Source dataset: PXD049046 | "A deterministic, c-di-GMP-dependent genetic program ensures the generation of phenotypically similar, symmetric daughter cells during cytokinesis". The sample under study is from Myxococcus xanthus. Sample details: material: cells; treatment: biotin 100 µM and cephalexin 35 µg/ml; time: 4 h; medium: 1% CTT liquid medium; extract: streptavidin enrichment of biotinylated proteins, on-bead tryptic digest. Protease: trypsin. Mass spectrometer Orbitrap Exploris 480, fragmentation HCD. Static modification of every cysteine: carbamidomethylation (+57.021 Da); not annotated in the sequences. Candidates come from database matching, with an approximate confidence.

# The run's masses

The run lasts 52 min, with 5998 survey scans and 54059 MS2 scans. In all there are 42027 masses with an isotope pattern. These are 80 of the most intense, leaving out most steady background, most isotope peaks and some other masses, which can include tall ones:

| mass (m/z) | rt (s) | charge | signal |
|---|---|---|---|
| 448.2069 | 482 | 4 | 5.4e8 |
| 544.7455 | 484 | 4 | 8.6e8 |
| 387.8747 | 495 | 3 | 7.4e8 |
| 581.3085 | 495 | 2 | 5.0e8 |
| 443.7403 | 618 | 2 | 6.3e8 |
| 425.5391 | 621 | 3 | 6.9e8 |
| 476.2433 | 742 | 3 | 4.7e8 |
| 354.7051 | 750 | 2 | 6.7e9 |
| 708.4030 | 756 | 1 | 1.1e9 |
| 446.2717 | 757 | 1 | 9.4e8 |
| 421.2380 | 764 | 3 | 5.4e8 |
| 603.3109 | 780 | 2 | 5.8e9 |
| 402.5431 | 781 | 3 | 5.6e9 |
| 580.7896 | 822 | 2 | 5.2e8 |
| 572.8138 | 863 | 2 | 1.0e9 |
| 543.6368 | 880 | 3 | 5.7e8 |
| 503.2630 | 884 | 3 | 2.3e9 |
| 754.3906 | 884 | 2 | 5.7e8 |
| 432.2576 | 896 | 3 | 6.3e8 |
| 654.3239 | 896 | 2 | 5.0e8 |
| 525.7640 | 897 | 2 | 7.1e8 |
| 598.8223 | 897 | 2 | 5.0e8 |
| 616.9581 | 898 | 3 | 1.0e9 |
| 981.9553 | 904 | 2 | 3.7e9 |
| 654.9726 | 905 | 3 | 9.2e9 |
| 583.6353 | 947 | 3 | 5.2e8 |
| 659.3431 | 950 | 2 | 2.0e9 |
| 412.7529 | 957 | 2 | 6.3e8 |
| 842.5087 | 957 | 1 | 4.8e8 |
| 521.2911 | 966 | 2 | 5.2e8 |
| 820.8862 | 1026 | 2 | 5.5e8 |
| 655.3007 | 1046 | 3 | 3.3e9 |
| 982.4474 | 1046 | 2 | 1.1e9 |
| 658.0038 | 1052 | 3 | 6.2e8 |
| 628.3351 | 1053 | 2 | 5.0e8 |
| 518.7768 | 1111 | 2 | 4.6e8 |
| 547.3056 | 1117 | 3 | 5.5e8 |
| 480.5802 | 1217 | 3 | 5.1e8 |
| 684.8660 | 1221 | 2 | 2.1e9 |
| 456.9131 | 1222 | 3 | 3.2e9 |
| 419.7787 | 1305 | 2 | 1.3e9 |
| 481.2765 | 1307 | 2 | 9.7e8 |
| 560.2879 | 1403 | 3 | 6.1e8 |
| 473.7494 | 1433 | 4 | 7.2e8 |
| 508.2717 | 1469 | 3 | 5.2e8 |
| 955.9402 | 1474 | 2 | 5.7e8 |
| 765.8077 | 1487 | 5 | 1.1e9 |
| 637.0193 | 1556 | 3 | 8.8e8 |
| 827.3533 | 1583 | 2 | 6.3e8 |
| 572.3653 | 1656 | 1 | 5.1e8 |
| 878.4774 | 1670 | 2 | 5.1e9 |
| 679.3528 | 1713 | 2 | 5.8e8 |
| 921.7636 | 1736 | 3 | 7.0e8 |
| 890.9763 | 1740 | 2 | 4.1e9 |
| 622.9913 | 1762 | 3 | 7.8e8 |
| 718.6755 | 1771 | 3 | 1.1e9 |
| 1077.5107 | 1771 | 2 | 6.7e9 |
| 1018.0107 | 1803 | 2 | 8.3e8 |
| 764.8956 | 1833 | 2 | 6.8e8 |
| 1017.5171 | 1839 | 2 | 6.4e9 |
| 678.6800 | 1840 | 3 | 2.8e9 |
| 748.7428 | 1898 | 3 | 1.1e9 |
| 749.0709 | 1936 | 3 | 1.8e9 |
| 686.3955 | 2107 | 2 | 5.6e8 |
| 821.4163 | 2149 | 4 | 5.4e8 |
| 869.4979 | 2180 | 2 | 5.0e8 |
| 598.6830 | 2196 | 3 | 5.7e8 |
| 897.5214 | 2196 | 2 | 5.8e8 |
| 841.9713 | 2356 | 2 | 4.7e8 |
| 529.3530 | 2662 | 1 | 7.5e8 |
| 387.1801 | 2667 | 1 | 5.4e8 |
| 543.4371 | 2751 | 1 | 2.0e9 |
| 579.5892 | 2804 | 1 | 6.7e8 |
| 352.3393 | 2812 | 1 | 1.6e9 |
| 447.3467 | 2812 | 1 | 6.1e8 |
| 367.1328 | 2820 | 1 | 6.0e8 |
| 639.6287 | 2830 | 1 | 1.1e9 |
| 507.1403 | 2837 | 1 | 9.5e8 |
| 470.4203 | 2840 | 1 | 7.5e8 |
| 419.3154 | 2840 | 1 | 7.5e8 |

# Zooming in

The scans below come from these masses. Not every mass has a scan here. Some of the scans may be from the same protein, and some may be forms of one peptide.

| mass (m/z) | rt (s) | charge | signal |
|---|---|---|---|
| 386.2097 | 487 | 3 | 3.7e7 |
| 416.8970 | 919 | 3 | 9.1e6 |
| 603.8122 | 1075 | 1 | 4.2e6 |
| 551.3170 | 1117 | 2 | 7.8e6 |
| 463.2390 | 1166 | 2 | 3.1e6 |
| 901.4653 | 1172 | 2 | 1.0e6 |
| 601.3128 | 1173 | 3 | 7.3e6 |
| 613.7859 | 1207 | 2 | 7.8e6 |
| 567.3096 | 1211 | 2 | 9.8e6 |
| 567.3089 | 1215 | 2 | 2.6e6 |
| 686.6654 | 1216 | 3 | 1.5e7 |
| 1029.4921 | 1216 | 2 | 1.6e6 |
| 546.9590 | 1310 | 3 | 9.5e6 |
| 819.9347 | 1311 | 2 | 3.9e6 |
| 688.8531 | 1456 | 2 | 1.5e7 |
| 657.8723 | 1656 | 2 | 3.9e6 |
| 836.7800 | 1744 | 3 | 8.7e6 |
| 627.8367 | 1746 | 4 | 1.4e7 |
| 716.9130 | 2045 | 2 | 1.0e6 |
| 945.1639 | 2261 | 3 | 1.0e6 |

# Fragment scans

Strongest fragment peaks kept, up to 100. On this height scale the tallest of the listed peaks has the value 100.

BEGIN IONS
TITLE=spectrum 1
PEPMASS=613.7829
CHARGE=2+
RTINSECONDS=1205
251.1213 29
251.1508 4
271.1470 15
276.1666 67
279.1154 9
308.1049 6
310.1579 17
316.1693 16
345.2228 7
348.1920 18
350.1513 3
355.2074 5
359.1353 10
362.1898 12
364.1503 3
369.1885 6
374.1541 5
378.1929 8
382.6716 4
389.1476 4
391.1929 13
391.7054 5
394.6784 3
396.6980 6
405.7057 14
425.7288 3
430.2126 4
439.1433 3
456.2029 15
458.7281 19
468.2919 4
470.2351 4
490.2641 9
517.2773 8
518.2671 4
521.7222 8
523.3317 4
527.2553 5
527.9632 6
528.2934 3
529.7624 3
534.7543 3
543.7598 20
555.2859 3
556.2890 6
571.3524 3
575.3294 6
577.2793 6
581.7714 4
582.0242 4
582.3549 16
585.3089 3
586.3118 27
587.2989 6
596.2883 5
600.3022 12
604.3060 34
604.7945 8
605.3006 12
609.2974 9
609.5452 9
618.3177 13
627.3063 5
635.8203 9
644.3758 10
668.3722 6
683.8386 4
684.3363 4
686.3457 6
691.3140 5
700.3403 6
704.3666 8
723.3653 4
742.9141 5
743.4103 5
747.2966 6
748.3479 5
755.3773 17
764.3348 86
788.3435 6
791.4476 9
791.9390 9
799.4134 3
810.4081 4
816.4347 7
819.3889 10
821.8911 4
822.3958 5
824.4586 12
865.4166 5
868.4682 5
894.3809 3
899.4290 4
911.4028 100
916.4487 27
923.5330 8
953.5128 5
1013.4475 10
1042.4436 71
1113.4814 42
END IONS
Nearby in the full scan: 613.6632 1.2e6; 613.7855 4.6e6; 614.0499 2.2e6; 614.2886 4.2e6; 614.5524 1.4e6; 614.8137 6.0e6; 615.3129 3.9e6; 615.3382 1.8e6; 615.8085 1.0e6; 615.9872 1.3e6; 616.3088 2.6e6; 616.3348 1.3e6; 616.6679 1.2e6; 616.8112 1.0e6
Peak labels:
251.1213 → int(MF-CO)
276.1666 → y2
279.1154 → int(MF)
308.1049 → int(FC)
316.1693 → b3
350.1513 → int(AMF)
374.1541 → y6-NH3++
382.6716 → y6++
391.1929 → y3
439.1433 → int(MFC)
456.2029 → y7++
490.2641 → y4
521.7222 → y8++
604.3060 → y5
764.3348 → y6
894.3809 → y7-NH3
911.4028 → y7
1042.4436 → y8
1113.4814 → y9
Leading candidate: IAMFCNVDTR
Est. probability: 90%

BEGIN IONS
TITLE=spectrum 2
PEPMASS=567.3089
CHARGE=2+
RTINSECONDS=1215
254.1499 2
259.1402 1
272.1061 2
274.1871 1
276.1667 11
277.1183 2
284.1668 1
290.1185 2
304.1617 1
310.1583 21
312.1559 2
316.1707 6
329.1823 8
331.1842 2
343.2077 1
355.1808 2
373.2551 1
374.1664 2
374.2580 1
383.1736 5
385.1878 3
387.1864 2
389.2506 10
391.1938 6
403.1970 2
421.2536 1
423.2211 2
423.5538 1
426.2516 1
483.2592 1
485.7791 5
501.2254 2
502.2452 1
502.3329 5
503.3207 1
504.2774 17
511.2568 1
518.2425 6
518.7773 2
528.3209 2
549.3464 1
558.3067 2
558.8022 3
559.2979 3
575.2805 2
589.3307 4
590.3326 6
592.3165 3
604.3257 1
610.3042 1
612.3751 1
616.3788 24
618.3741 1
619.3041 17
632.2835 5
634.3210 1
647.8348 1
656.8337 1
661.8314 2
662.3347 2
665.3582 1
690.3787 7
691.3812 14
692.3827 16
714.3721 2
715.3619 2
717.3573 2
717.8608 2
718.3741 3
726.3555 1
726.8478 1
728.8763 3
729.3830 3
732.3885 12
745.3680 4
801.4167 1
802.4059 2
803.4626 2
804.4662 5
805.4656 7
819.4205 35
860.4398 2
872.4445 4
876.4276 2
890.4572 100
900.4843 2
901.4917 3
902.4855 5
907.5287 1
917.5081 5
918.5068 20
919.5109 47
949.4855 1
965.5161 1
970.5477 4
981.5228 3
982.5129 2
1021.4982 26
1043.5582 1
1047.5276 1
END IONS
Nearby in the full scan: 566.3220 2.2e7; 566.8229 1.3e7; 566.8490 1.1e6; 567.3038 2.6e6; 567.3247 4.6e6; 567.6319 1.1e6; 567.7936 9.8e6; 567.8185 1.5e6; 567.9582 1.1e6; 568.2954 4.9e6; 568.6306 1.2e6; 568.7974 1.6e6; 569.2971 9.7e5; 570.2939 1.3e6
Peak labels:
259.1402 → y2-NH3
276.1667 → y2
389.2506 → y3
485.7791 → y6++
502.3329 → y4
518.2425 → b2
558.3067 → precursor-H2O++
558.8022 → precursor-NH3++
616.3788 → y5
632.2835 → b3
745.3680 → b4
970.5477 → y6
Leading candidate: YK[+226.0776]NIITR
Est. probability: 40%
Alternative assignments: other, 60%

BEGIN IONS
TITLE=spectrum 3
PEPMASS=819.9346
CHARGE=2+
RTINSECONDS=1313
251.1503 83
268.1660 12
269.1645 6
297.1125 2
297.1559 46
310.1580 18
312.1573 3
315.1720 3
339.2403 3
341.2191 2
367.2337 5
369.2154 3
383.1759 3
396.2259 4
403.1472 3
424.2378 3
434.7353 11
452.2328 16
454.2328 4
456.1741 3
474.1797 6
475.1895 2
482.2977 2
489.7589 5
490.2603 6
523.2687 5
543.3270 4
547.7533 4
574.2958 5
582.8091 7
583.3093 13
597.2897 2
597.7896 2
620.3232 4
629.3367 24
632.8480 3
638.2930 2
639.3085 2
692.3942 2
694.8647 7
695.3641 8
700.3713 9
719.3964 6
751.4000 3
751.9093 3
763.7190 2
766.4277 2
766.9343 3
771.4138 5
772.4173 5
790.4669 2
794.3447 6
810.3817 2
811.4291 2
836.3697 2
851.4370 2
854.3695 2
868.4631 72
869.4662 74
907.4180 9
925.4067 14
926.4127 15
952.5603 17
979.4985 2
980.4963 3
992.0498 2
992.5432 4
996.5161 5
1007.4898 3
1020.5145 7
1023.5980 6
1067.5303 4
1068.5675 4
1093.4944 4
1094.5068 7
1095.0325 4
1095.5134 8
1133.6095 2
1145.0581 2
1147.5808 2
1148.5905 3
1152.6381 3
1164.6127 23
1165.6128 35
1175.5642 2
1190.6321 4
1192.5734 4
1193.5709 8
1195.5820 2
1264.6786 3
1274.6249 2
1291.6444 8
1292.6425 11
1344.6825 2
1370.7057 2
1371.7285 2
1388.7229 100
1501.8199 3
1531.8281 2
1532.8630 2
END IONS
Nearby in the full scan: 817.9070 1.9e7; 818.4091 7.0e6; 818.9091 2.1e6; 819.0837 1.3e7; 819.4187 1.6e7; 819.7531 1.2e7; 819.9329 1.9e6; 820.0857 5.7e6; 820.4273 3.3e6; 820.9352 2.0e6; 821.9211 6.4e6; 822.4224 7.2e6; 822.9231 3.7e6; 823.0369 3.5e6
Peak labels:
251.1503 → b2
369.2154 → int(LPTG)
482.2977 → int(PTGII)
694.8647 → y12++
695.3641 → y12++ M+1
751.4000 → y13++
794.3447 → y6
811.4291 → precursor-NH3++
907.4180 → y7
1020.5145 → y8
1133.6095 → y9
1190.6321 → y10
1274.6249 → y11-NH3
1291.6444 → y11
1292.6425 → y11 M+1
1370.7057 → y12-H2O
1388.7229 → y12
1501.8199 → y13
Leading candidate: HLPTGIIITCQTER
Est. probability: 99%

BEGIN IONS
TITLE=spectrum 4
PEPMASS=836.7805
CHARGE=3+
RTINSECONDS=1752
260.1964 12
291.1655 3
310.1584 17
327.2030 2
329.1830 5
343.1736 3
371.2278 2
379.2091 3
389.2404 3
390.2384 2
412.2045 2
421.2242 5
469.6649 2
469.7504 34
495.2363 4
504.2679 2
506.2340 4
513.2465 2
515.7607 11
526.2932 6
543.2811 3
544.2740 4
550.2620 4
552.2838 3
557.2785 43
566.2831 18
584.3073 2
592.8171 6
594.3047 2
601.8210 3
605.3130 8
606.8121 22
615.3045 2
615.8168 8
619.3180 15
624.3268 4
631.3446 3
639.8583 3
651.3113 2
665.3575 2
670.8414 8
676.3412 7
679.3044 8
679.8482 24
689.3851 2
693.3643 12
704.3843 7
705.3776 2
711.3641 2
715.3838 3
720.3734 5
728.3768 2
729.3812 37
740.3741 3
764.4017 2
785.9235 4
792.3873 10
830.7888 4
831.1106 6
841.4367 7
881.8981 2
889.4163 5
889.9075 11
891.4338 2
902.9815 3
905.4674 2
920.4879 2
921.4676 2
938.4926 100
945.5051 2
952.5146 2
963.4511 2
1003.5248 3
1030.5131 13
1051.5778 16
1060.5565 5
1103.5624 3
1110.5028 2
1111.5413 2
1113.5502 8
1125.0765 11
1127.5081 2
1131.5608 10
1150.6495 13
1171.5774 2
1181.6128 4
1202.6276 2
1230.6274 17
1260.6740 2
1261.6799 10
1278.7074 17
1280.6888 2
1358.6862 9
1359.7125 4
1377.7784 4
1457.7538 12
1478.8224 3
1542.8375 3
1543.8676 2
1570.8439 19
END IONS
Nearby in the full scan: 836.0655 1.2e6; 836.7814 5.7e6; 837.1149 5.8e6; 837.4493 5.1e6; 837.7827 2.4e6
Peak labels:
260.1964 → y2
327.2030 → int(VQV)
329.1830 → int(TVQ)
343.1736 → b3
371.2278 → y3-H2O
389.2404 → y3
412.2045 → int(GK[+226.0776])
421.2242 → y7++
469.7504 → y8++
495.2363 → int(GK[+226.0776]T-H2O)
504.2679 → y4
506.2340 → b4
513.2465 → int(GK[+226.0776]T)
515.7607 → b7++
526.2932 → y9++
550.2620 → int(PHVTD)
557.2785 → b8-H2O++
566.2831 → b8++
605.3130 → y5
606.8121 → b9-H2O++
615.8168 → b9++
619.3180 → b5
631.3446 → y11-NH3++
639.8583 → y11++
670.8414 → b10-H2O++
676.3412 → b6
679.3044 → int(PHVTDE)
679.8482 → b10++
689.3851 → y12++
704.3843 → y6
720.3734 → b11-H2O++
729.3812 → b11++
785.9235 → b12++
831.1106 → precursor-NH3+++
841.4367 → y7
902.9815 → b14++
920.4879 → y8-H2O
921.4676 → y8-NH3
938.4926 → y8
945.5051 → y15++
952.5146 → b15++
1030.5131 → b7
1051.5778 → y9
1060.5565 → b17++
1103.5624 → a8
1113.5502 → b8-H2O
1125.0765 → b18++
1131.5608 → b8
1150.6495 → y10
1181.6128 → b19++
1202.6276 → a9
1230.6274 → b9
1261.6799 → y11-NH3
1278.7074 → y11
1358.6862 → b10
1377.7784 → y12
1457.7538 → b11
1478.8224 → y13
1542.8375 → a12
1570.8439 → b12
Leading candidate: RGEYLGK[+226.0776]TVQVIPHVTDEIK
Est. probability: 90%

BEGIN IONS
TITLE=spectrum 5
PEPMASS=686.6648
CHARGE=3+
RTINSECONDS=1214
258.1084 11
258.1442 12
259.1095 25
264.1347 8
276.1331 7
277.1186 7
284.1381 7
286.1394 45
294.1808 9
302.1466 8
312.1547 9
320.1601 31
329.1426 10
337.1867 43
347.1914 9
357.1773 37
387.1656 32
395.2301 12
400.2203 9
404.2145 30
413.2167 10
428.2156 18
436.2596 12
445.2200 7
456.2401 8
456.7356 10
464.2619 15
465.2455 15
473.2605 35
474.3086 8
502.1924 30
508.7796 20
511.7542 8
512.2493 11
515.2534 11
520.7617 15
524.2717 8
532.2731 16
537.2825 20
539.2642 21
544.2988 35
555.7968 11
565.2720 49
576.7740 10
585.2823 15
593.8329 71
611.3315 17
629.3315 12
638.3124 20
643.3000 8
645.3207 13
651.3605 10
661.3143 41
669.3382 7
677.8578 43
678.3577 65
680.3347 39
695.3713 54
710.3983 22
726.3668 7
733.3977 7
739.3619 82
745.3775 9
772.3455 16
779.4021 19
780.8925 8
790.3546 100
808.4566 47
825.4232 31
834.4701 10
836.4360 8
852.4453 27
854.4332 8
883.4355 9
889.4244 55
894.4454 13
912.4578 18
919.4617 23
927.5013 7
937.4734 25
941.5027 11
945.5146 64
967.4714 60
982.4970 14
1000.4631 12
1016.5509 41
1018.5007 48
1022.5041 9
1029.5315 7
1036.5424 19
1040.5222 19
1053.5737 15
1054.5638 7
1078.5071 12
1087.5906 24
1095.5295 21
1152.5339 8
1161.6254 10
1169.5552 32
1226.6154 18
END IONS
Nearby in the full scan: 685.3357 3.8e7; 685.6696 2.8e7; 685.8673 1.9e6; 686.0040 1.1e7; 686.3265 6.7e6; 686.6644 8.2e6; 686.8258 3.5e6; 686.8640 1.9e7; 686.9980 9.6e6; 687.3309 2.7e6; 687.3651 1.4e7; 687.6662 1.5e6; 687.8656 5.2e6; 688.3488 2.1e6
Peak labels:
258.1084 → int(GAE)
258.1442 → y2-H2O
347.1914 → y3
357.1773 → int(QEV)
387.1656 → y7-NH3++
404.2145 → y4
413.2167 → b7++
445.2200 → y8++
456.7356 → b8++
464.2619 → b4
511.7542 → b9-H2O++
512.2493 → b9-NH3++
520.7617 → b9++
532.2731 → y5
576.7740 → b10-NH3++
585.2823 → b10++
611.3315 → b5
643.3000 → y6-H2O
661.3143 → y6
710.3983 → b6
772.3455 → y7-H2O
790.3546 → y7
825.4232 → b7
889.4244 → y8
894.4454 → b8-H2O
912.4578 → b8
1000.4631 → y9-H2O
1022.5041 → b9-H2O
1040.5222 → b9
1152.5339 → b10-NH3
1169.5552 → b10
Leading candidate: VNLHFVDSQEVEEQGAEK
Est. probability: 99%
Probably co-isolated: EFQDITNETFK, charge 2, m/z 686.33; its peaks: b2 277.1186, y2 294.1808, y3 395.2301, y4 524.2717, y5 638.3124, y6 739.3619, y7 852.4453, y8 967.4714, y9 1095.5295

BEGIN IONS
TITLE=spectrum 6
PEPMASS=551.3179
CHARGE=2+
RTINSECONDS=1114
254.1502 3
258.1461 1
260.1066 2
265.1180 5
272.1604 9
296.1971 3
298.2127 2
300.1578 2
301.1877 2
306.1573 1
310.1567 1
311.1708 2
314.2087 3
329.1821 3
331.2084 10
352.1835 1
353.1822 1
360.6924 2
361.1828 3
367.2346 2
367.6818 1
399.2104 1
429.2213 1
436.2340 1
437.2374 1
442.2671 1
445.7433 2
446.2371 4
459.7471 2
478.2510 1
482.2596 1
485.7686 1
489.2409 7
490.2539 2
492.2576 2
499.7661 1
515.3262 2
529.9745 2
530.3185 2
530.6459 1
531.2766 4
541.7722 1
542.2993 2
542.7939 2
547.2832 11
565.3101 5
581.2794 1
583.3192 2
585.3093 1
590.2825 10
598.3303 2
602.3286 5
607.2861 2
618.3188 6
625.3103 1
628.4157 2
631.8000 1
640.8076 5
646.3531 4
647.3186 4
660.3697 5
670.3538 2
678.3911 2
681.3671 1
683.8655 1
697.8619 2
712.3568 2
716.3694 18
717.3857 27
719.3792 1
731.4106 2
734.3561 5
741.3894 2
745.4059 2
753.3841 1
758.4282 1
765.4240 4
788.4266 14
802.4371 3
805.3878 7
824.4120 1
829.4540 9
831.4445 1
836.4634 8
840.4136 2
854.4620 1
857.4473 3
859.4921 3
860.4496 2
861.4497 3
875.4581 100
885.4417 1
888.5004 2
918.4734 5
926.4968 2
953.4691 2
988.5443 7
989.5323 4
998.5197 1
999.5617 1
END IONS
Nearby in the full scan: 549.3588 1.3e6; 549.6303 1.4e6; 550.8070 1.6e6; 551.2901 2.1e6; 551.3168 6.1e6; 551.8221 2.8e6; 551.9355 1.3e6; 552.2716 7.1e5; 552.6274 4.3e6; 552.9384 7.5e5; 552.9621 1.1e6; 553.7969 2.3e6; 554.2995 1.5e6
Peak labels:
254.1502 → int(ISA-H2O)
272.1604 → int(ISA)
296.1971 → b3-H2O
314.2087 → b3
329.1821 → int(ISAG)
331.2084 → y3
367.2346 → b4-H2O
442.2671 → b5
446.2371 → y4
485.7686 → y10-H2O++
547.2832 → y5
660.3697 → y6
717.3857 → y7
788.4266 → y8
857.4473 → y9-H2O
875.4581 → y9
988.5443 → y10
Leading candidate: IISAGLTDVGR
Est. probability: 99%

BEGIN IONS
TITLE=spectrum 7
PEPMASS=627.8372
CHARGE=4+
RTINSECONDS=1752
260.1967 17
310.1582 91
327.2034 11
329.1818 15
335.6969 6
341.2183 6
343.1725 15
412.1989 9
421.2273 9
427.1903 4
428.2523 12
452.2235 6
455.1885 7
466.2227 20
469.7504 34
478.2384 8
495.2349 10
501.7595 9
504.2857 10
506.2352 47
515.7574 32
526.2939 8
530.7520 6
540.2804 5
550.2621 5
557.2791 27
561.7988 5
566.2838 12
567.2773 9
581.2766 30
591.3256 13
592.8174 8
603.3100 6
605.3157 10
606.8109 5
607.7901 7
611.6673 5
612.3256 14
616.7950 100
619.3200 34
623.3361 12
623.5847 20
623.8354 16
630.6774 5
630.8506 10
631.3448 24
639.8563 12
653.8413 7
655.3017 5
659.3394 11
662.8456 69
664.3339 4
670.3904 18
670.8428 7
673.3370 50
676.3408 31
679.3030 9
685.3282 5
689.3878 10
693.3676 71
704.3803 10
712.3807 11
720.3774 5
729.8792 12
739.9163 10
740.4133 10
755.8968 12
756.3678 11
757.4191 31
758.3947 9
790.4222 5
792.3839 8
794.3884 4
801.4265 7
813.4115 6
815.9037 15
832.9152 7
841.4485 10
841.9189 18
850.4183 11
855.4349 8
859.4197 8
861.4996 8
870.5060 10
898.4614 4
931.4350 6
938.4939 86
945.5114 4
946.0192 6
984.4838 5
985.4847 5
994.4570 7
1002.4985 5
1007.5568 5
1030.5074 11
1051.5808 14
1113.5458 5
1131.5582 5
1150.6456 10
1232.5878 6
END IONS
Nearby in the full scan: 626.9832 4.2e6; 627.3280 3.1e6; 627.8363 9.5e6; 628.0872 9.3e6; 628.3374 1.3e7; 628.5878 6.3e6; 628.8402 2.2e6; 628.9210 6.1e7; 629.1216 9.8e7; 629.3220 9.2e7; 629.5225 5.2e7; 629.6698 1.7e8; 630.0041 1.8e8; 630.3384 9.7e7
The same neutral mass as scan 4, in a different charge state and at about the same time. Shared peaks include scan 4's y8, y8++, y9, y9++, y10, y11++, y12++ and y15++.
Peak labels:
260.1967 → y2
310.1582 → b5++
327.2034 → int(VQV)
329.1818 → int(TVQ)
341.2183 → int(QVI)
343.1725 → b3
412.1989 → int(GK[+226.0776])
421.2273 → y7++
428.2523 → int(TVQV)
469.7504 → y8++
478.2384 → a4
506.2352 → b4
515.7574 → b7++
526.2939 → y9++
550.2621 → int(PHVTD)
557.2791 → b8-H2O++
566.2838 → b8++
591.3256 → a5
605.3157 → y5
606.8109 → b9-H2O++
611.6673 → y14+++
619.3200 → b5
623.3361 → precursor-H2O++++
623.5847 → precursor-NH3++++
623.8354 → precursor-NH3++++ M+1
630.6774 → y15+++
630.8506 → y11-H2O++
631.3448 → y11-NH3++
639.8563 → y11++
670.8428 → b10-H2O++
676.3408 → b6
679.3030 → int(PHVTDE)
689.3878 → y12++
704.3803 → y6
720.3774 → b11-H2O++
739.9163 → y13++
740.4133 → y13++ M+1
841.4485 → y7
938.4939 → y8
945.5114 → y15++
946.0192 → y15++ M+1
1030.5074 → b7
1051.5808 → y9
1113.5458 → b8-H2O
1131.5582 → b8
1150.6456 → y10
Leading candidate: RGEYLGK[+226.0776]TVQVIPHVTDEIK
Est. probability: 90%

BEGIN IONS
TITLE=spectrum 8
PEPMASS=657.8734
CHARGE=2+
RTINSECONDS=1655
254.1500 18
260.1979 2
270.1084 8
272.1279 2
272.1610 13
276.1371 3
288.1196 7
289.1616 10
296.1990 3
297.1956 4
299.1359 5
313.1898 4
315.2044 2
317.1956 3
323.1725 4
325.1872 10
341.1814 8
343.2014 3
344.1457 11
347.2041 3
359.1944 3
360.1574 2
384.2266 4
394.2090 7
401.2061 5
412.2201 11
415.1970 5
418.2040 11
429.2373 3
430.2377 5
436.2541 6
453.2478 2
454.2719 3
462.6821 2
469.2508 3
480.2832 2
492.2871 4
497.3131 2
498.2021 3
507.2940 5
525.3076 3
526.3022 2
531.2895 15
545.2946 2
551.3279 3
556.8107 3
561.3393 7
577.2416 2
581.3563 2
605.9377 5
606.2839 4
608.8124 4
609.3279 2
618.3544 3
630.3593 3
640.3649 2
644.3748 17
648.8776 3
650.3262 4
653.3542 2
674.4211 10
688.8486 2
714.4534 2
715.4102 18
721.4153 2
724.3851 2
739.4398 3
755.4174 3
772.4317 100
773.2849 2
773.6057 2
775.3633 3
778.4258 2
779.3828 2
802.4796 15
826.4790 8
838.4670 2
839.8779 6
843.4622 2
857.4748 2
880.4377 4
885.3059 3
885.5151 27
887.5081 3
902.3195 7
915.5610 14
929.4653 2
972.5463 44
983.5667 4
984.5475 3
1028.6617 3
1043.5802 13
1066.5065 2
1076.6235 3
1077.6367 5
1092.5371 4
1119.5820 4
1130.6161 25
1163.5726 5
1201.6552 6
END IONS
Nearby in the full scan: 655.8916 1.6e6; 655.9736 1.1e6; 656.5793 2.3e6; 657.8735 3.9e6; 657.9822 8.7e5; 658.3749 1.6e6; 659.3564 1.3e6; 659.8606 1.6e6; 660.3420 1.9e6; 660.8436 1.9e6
Peak labels:
254.1500 → b3-H2O
272.1610 → b3
289.1616 → y2
315.2044 → a4
325.1872 → b4-H2O
343.2014 → b4
359.1944 → int(SASI)
412.2201 → b5-H2O
418.2040 → y3
525.3076 → b6-H2O
531.2895 → y4
556.8107 → y11-H2O++
644.3748 → y5
715.4102 → y6
772.4317 → y7
885.5151 → y8
972.5463 → y9
1043.5802 → y10
1130.6161 → y11
1201.6552 → y12
Leading candidate: LASASIGALLENR
Est. probability: 99%

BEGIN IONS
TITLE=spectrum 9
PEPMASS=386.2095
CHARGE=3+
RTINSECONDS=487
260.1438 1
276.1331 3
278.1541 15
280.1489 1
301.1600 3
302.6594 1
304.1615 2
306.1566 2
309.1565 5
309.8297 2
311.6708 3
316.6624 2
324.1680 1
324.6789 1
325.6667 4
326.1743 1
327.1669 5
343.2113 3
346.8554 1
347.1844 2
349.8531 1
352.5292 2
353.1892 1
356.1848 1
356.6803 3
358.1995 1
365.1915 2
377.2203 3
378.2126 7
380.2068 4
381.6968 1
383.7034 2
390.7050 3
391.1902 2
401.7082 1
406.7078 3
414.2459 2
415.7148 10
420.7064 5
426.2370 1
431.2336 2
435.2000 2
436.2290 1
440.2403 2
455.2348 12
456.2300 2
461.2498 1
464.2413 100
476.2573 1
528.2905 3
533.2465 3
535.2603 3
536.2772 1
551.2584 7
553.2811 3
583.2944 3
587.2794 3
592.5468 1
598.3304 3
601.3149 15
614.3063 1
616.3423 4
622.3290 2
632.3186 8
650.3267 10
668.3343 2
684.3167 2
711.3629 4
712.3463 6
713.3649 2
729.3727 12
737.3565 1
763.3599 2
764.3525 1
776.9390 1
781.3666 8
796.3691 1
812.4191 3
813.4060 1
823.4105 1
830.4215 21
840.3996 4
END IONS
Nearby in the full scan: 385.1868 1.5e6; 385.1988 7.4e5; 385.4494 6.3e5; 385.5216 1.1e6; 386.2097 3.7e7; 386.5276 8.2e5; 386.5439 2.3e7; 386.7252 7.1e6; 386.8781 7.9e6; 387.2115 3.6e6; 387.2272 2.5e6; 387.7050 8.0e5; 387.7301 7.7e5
Peak labels:
260.1438 → y2-H2O
278.1541 → y2
301.1600 → y5++
306.1566 → int(HSV-H2O)
309.1565 → int(PTQ-H2O)
309.8297 → y8+++
324.1680 → int(HSV)
327.1669 → int(PTQ)
347.1844 → b6++
352.5292 → y9+++
356.1848 → y6-H2O++
356.6803 → y6-NH3++
365.1915 → y6++
377.2203 → y3
380.2068 → precursor-H2O+++
381.6968 → b7-H2O++
390.7050 → b7++
406.7078 → y7-H2O++
415.7148 → y7++
431.2336 → b8-H2O++
440.2403 → b8++
455.2348 → y8-H2O++
464.2413 → y8++
528.2905 → y9++
551.2584 → int(PTQHS)
601.3149 → y5
650.3267 → int(PTQHSV)
711.3629 → y6-H2O
712.3463 → y6-NH3
729.3727 → y6
812.4191 → y7-H2O
830.4215 → y7
Leading candidate: TKPTQHSVMK
Est. probability: 99%

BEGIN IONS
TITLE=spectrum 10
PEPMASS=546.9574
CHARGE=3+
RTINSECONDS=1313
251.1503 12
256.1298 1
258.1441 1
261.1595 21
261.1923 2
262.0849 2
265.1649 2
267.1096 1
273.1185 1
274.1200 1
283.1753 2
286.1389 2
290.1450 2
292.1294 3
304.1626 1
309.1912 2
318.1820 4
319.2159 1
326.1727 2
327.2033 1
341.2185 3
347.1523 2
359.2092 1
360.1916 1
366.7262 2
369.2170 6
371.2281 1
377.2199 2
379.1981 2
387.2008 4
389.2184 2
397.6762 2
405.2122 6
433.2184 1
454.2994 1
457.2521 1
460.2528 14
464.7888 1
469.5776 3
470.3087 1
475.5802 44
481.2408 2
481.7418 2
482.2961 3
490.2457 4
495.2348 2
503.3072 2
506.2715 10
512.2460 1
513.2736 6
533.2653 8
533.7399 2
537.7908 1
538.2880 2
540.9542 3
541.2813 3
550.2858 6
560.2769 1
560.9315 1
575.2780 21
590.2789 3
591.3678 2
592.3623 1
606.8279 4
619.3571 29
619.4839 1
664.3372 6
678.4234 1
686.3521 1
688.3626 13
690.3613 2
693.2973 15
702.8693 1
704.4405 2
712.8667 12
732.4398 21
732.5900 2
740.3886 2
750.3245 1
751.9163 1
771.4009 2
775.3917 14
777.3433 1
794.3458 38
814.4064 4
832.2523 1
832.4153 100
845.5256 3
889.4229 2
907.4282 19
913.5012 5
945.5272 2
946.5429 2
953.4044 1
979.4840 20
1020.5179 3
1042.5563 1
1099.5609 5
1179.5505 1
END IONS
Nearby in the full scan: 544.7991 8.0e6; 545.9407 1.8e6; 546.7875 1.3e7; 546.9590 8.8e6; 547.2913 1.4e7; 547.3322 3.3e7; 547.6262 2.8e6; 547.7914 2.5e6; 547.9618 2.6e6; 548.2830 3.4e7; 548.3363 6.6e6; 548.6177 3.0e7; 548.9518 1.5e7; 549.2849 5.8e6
The same neutral mass as scan 3, in a different charge state and at about the same time. Shared peaks include scan 3's b2, y6, y7 and y8.
Peak labels:
251.1503 → b2
256.1298 → int(PTG)
304.1626 → y2
347.1523 → y5++
366.7262 → b7++
387.2008 → y3-H2O
397.6762 → y6++
405.2122 → y3
464.7888 → b9-H2O++
482.2961 → int(PTGII)
506.2715 → b5
533.2653 → y4
540.9542 → precursor-H2O+++
541.2813 → precursor-NH3+++
619.3571 → b6
686.3521 → y12-NH3++
693.2973 → y5
704.4405 → a7
732.4398 → b7
794.3458 → y6
845.5256 → b8
889.4229 → y7-H2O
907.4282 → y7
1020.5179 → y8
Leading candidate: HLPTGIIITCQTER
Est. probability: 99%
Probably co-isolated: LFGSIDAVDR, charge 2, m/z 546.79; its peaks: b2 261.1595, y2 290.1450, b3 318.1820, y4 460.2528, y5 575.2780, y6 688.3626, y7 775.3917, y8 832.4153, y9 979.4840

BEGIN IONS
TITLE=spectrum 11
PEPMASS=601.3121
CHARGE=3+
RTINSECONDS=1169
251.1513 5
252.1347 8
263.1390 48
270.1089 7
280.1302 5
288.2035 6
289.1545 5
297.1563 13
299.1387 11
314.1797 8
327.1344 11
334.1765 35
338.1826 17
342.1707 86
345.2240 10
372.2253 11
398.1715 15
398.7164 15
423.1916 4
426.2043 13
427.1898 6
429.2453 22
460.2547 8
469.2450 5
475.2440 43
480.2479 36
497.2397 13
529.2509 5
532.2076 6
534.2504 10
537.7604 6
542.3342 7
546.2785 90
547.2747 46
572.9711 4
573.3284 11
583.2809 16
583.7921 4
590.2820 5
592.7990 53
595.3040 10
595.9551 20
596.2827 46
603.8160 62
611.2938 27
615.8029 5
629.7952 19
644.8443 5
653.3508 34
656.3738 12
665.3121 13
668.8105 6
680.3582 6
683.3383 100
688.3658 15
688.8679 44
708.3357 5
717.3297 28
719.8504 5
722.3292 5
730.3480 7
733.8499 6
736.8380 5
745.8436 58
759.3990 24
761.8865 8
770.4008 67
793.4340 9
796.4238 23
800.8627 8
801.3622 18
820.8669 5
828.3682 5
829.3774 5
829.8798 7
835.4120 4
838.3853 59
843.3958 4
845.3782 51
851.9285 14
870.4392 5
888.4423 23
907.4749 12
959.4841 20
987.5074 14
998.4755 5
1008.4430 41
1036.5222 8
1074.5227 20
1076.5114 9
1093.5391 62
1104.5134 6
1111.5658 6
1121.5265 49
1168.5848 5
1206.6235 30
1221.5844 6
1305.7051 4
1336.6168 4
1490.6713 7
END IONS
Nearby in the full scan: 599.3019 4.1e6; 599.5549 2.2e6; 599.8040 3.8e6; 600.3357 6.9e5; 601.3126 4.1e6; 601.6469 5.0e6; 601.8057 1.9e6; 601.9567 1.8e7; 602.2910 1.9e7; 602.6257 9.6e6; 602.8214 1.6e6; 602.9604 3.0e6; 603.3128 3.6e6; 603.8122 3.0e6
Peak labels:
263.1390 → b2
334.1765 → int(YAV)
372.2253 → y3
398.1715 → int(YYA)
426.2043 → b3
429.2453 → y4
469.2450 → a4
497.2397 → b4
542.3342 → y5
547.2747 → y10++
595.3040 → precursor-H2O+++
603.8160 → y11++
653.3508 → y12++
656.3738 → y6
680.3582 → y13-NH3++
688.8679 → y13++
761.8865 → y14-NH3++
770.4008 → y14++
793.4340 → y7
851.9285 → y15++
907.4749 → y8
1036.5222 → y9
1076.5114 → y10-NH3
1093.5391 → y10
1206.6235 → y11
1305.7051 → y12
Leading candidate: VYYAVIGENHNLGPQK
Est. probability: 99%
Probably co-isolated: KGQGPDFDYLHAHYR, charge 3, m/z 601.96; its peaks: y2 338.1826, y3 475.2440, y4 546.2785, b6 583.2809, y5 683.3383, b7 730.3480, y6 796.4238, b8 845.3782, y7 959.4841, b9 1008.4430, b10 1121.5265, y9 1221.5844, y10 1336.6168

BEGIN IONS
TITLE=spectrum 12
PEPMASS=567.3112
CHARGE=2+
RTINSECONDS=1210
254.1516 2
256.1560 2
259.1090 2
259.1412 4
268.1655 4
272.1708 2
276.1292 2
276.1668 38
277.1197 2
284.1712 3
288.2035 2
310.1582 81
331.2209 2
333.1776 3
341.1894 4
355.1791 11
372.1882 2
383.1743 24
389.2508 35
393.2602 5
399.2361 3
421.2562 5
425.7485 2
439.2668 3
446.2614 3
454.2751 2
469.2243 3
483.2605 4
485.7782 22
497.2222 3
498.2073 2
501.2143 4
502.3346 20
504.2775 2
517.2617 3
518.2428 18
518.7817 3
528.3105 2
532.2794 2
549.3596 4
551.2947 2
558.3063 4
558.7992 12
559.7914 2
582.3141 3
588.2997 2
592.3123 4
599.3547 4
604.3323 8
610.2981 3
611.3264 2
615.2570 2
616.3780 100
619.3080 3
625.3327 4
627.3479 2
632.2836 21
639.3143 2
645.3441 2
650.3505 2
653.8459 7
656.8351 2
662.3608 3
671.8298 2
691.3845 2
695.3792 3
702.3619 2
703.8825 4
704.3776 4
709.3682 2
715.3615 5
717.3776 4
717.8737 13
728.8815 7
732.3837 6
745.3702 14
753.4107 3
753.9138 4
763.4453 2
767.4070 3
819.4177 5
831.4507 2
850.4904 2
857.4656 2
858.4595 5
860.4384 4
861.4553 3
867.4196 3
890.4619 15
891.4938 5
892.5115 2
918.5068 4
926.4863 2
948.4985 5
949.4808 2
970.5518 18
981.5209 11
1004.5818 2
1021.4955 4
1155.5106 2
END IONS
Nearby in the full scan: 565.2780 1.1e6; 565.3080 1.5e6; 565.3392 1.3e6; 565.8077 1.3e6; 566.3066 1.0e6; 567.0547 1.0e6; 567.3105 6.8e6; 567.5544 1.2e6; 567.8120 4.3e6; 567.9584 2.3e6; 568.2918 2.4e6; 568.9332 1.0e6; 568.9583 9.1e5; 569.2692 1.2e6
Peak labels:
259.1412 → y2-NH3
276.1668 → y2
389.2508 → y3
469.2243 → int(K[+226.0776]N)
485.7782 → y6++
501.2143 → b2-NH3
502.3346 → y4
518.2428 → b2
558.3063 → precursor-H2O++
558.7992 → precursor-NH3++
599.3547 → y5-NH3
615.2570 → b3-NH3
616.3780 → y5
632.2836 → b3
717.3776 → a4
745.3702 → b4
858.4595 → b5
970.5518 → y6
Leading candidate: YK[+226.0776]NIITR
Est. probability: 90%

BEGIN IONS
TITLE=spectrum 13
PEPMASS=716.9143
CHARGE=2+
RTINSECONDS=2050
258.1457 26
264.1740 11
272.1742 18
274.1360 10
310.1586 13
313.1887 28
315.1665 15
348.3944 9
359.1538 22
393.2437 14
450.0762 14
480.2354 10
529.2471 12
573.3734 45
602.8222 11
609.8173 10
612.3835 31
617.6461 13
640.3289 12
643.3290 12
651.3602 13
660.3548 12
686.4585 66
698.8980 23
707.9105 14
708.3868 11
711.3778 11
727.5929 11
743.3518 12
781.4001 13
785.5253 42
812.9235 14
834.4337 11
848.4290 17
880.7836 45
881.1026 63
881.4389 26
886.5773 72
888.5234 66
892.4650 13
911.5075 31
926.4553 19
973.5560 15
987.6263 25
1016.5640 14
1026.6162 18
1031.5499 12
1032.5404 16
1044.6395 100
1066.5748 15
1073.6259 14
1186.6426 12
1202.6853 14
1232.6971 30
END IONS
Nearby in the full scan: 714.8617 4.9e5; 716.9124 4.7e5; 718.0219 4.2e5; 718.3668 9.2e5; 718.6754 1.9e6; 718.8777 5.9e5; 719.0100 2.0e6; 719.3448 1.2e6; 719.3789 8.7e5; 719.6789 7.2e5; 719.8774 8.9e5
Peak labels:
258.1457 → b3
529.2471 → b6-H2O
573.3734 → y5
651.3602 → y13-H2O++
686.4585 → y6
707.9105 → precursor-H2O++
785.5253 → y7
886.5773 → y8
987.6263 → y9
1044.6395 → y10
1232.6971 → y12
Leading candidate: LSGMGTTVISLVVR
Est. probability: 99%

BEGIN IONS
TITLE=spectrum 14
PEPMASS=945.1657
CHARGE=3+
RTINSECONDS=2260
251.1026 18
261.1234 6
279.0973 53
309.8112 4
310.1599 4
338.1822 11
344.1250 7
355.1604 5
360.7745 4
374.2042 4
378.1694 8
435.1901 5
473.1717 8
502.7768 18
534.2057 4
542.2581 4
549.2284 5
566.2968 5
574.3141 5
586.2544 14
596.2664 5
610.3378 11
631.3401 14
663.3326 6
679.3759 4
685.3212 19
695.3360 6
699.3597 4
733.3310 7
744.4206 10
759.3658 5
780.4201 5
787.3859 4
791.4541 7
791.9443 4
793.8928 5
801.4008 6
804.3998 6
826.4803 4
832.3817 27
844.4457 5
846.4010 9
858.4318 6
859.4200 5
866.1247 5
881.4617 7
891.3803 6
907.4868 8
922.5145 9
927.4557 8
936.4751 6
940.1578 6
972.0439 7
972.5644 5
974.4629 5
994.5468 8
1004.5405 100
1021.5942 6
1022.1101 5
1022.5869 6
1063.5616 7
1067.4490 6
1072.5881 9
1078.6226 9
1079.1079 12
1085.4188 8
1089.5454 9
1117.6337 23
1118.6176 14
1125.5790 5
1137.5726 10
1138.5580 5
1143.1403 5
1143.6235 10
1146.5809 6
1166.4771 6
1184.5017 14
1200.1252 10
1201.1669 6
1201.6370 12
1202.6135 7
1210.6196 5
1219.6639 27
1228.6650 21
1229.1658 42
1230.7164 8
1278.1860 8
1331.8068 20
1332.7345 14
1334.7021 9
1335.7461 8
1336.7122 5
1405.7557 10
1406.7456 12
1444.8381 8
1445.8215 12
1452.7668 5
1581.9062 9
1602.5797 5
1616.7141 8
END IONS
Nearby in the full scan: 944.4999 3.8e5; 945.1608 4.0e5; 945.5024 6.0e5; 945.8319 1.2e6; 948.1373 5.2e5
Peak labels:
251.1026 → a2
261.1234 → int(PY)
279.0973 → b2
378.1694 → b3
435.1901 → b4
502.7768 → y10++
549.2284 → b5
574.3141 → y6
631.3401 → y7
695.3360 → b12++
744.4206 → y8
791.4541 → y15++
793.8928 → b14-NH3++
891.3803 → b8
907.4868 → y9
922.5145 → y17++
972.0439 → y18++
1004.5405 → y10
1021.5942 → y19++
1078.6226 → y20++
1117.6337 → y11
1143.1403 → y21++
1201.6370 → b22++
1219.6639 → y23-H2O++
1228.6650 → y23++
1229.1658 → y23++ M+1
1230.7164 → y12
1278.1860 → y24++
1444.8381 → y14
1581.9062 → y15
Leading candidate: YDVGNENVVYVHLTLLPYIGAAGEVK
Est. probability: 99%

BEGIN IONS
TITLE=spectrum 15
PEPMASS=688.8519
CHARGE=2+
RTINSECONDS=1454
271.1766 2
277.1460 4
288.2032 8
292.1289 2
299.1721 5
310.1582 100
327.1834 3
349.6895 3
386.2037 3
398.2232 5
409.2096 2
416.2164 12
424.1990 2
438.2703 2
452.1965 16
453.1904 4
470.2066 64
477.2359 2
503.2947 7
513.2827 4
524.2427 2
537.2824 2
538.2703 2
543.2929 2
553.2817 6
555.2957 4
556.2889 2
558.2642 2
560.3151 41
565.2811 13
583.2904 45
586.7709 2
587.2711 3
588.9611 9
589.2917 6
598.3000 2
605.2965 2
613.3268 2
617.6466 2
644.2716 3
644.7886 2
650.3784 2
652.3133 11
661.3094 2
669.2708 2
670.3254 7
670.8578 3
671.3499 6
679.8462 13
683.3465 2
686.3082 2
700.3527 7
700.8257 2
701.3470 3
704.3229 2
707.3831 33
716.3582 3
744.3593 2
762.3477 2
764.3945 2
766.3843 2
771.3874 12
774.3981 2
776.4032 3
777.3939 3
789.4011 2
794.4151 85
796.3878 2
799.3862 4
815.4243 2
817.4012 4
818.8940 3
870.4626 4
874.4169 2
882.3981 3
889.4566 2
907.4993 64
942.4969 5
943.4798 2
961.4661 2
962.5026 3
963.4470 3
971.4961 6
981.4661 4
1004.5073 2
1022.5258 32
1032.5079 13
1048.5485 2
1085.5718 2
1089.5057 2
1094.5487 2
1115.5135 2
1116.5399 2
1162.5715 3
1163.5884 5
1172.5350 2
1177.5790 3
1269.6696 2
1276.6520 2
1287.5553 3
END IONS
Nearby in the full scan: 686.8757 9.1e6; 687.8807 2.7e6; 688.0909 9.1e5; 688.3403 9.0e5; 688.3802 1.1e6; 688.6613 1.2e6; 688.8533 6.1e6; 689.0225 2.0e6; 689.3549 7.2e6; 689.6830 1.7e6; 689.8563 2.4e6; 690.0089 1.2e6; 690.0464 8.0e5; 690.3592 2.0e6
Peak labels:
271.1766 → y2-NH3
288.2032 → y2
292.1289 → int(SFG)
327.1834 → a1
386.2037 → int(GSQI)
452.1965 → b2-H2O
470.2066 → b2
503.2947 → y4
543.2929 → y5-NH3
555.2957 → a3
560.3151 → y5
565.2811 → b3-H2O
583.2904 → b3
652.3133 → b4-H2O
670.3254 → b4
679.8462 → precursor-H2O++
707.3831 → y6
776.4032 → y7-H2O
777.3939 → y7-NH3
794.4151 → y7
799.3862 → b5-H2O
874.4169 → b6
907.4993 → y8
1004.5073 → y9-H2O
1022.5258 → y9
1089.5057 → b8
Leading candidate: K[+226.0776]DISFGSQIR
Est. probability: 90%

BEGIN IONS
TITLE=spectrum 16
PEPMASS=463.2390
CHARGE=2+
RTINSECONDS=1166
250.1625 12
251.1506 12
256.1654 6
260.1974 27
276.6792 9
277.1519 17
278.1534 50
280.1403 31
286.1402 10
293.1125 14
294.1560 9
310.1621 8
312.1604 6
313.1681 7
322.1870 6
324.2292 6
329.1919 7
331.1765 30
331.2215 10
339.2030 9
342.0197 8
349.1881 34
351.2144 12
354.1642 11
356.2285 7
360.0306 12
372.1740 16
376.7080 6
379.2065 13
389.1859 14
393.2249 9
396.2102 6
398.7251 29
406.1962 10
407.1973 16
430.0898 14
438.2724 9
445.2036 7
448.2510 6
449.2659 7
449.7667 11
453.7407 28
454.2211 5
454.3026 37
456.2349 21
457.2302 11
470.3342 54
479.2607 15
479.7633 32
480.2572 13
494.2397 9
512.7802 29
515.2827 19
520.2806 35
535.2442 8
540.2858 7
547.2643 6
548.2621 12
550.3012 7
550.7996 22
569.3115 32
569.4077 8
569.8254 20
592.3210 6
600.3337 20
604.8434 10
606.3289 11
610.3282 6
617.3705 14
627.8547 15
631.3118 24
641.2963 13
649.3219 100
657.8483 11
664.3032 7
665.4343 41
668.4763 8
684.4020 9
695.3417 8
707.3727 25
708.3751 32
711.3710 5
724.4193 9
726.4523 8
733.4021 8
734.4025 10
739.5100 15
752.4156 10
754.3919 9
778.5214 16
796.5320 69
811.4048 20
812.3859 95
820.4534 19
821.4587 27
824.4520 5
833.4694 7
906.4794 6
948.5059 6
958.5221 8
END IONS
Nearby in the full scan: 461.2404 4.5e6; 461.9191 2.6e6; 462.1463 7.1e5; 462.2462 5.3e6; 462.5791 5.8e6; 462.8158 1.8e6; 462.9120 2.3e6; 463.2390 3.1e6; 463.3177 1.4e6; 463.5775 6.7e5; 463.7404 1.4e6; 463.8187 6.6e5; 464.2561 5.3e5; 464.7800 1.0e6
Peak labels:
277.1519 → b2
278.1534 → y2
354.1642 → int(ELE-H2O)
372.1740 → int(ELE)
389.1859 → y3-H2O
406.1962 → b3
407.1973 → y3
520.2806 → y4
631.3118 → y5-H2O
649.3219 → y5
812.3859 → y6
Leading candidate: LYELEMK
Est. probability: 99%
Probably co-isolated: KGAVVPLLK, charge 2, m/z 462.82; its peaks: y2 260.1974, b4 356.2285, y4 470.3342, b7 665.4343, y7 739.5100, b8 778.5214, y8 796.5320

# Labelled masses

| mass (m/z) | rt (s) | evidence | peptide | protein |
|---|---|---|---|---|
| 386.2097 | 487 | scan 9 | TKPTQHSVMK | pyrG |
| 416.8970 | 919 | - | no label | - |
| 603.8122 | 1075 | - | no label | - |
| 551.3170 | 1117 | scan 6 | IISAGLTDVGR | Protein phosphatase (A0A4Y6B9V7) |
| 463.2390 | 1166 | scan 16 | LYELEMK | prfB |
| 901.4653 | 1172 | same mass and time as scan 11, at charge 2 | VYYAVIGENHNLGPQK | FHA domain protein (Q1DAT7) |
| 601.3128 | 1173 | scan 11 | VYYAVIGENHNLGPQK | FHA domain protein (Q1DAT7) |
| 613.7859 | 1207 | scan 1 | IAMFCNVDTR | pyrG |
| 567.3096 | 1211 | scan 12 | YK[+226.0776]NIITR | Protein phosphatase (A0A4Y6B9V7) |
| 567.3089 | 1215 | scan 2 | YK[+226.0776]NIITR (only a guess) | Protein phosphatase (A0A4Y6B9V7), if the peptide is right |
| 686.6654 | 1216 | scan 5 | VNLHFVDSQEVEEQGAEK | pyrG |
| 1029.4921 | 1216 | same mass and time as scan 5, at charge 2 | VNLHFVDSQEVEEQGAEK | pyrG |
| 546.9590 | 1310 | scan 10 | HLPTGIIITCQTER | prfB |
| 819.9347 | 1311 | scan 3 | HLPTGIIITCQTER | prfB |
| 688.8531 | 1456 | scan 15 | K[+226.0776]DISFGSQIR | prfB |
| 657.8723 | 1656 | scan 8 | LASASIGALLENR | pyrG |
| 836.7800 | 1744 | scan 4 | RGEYLGK[+226.0776]TVQVIPHVTDEIK | pyrG |
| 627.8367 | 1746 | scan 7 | RGEYLGK[+226.0776]TVQVIPHVTDEIK | pyrG |
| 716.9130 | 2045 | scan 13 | LSGMGTTVISLVVR | Protein phosphatase (A0A4Y6B9V7) |
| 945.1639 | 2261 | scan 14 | YDVGNENVVYVHLTLLPYIGAAGEVK | pyrG |

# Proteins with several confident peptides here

- Scans 1, 4, 5, 7, 8, 9 and 14: 6 peptides of CTP synthase (pyrG, Q1DDB7). These scans cover residues 23-35, 108-127, 165-200, 227-236 and 327-344 of its 546 residues.
- Scans 3, 10, 15 and 16: 3 peptides of Peptide chain release factor 2 (prfB, A0A7Y4MQE9). These scans cover residues 260-273, 290-296 and 310-319 of its 370 residues.
- Scans 6, 12 and 13: 3 peptides of Protein phosphatase (BHS09_26880, A0A4Y6B9V7). These scans cover residues 15-25, 117-130 and 181-187 of its 265 residues. Scan 2 may belong here too.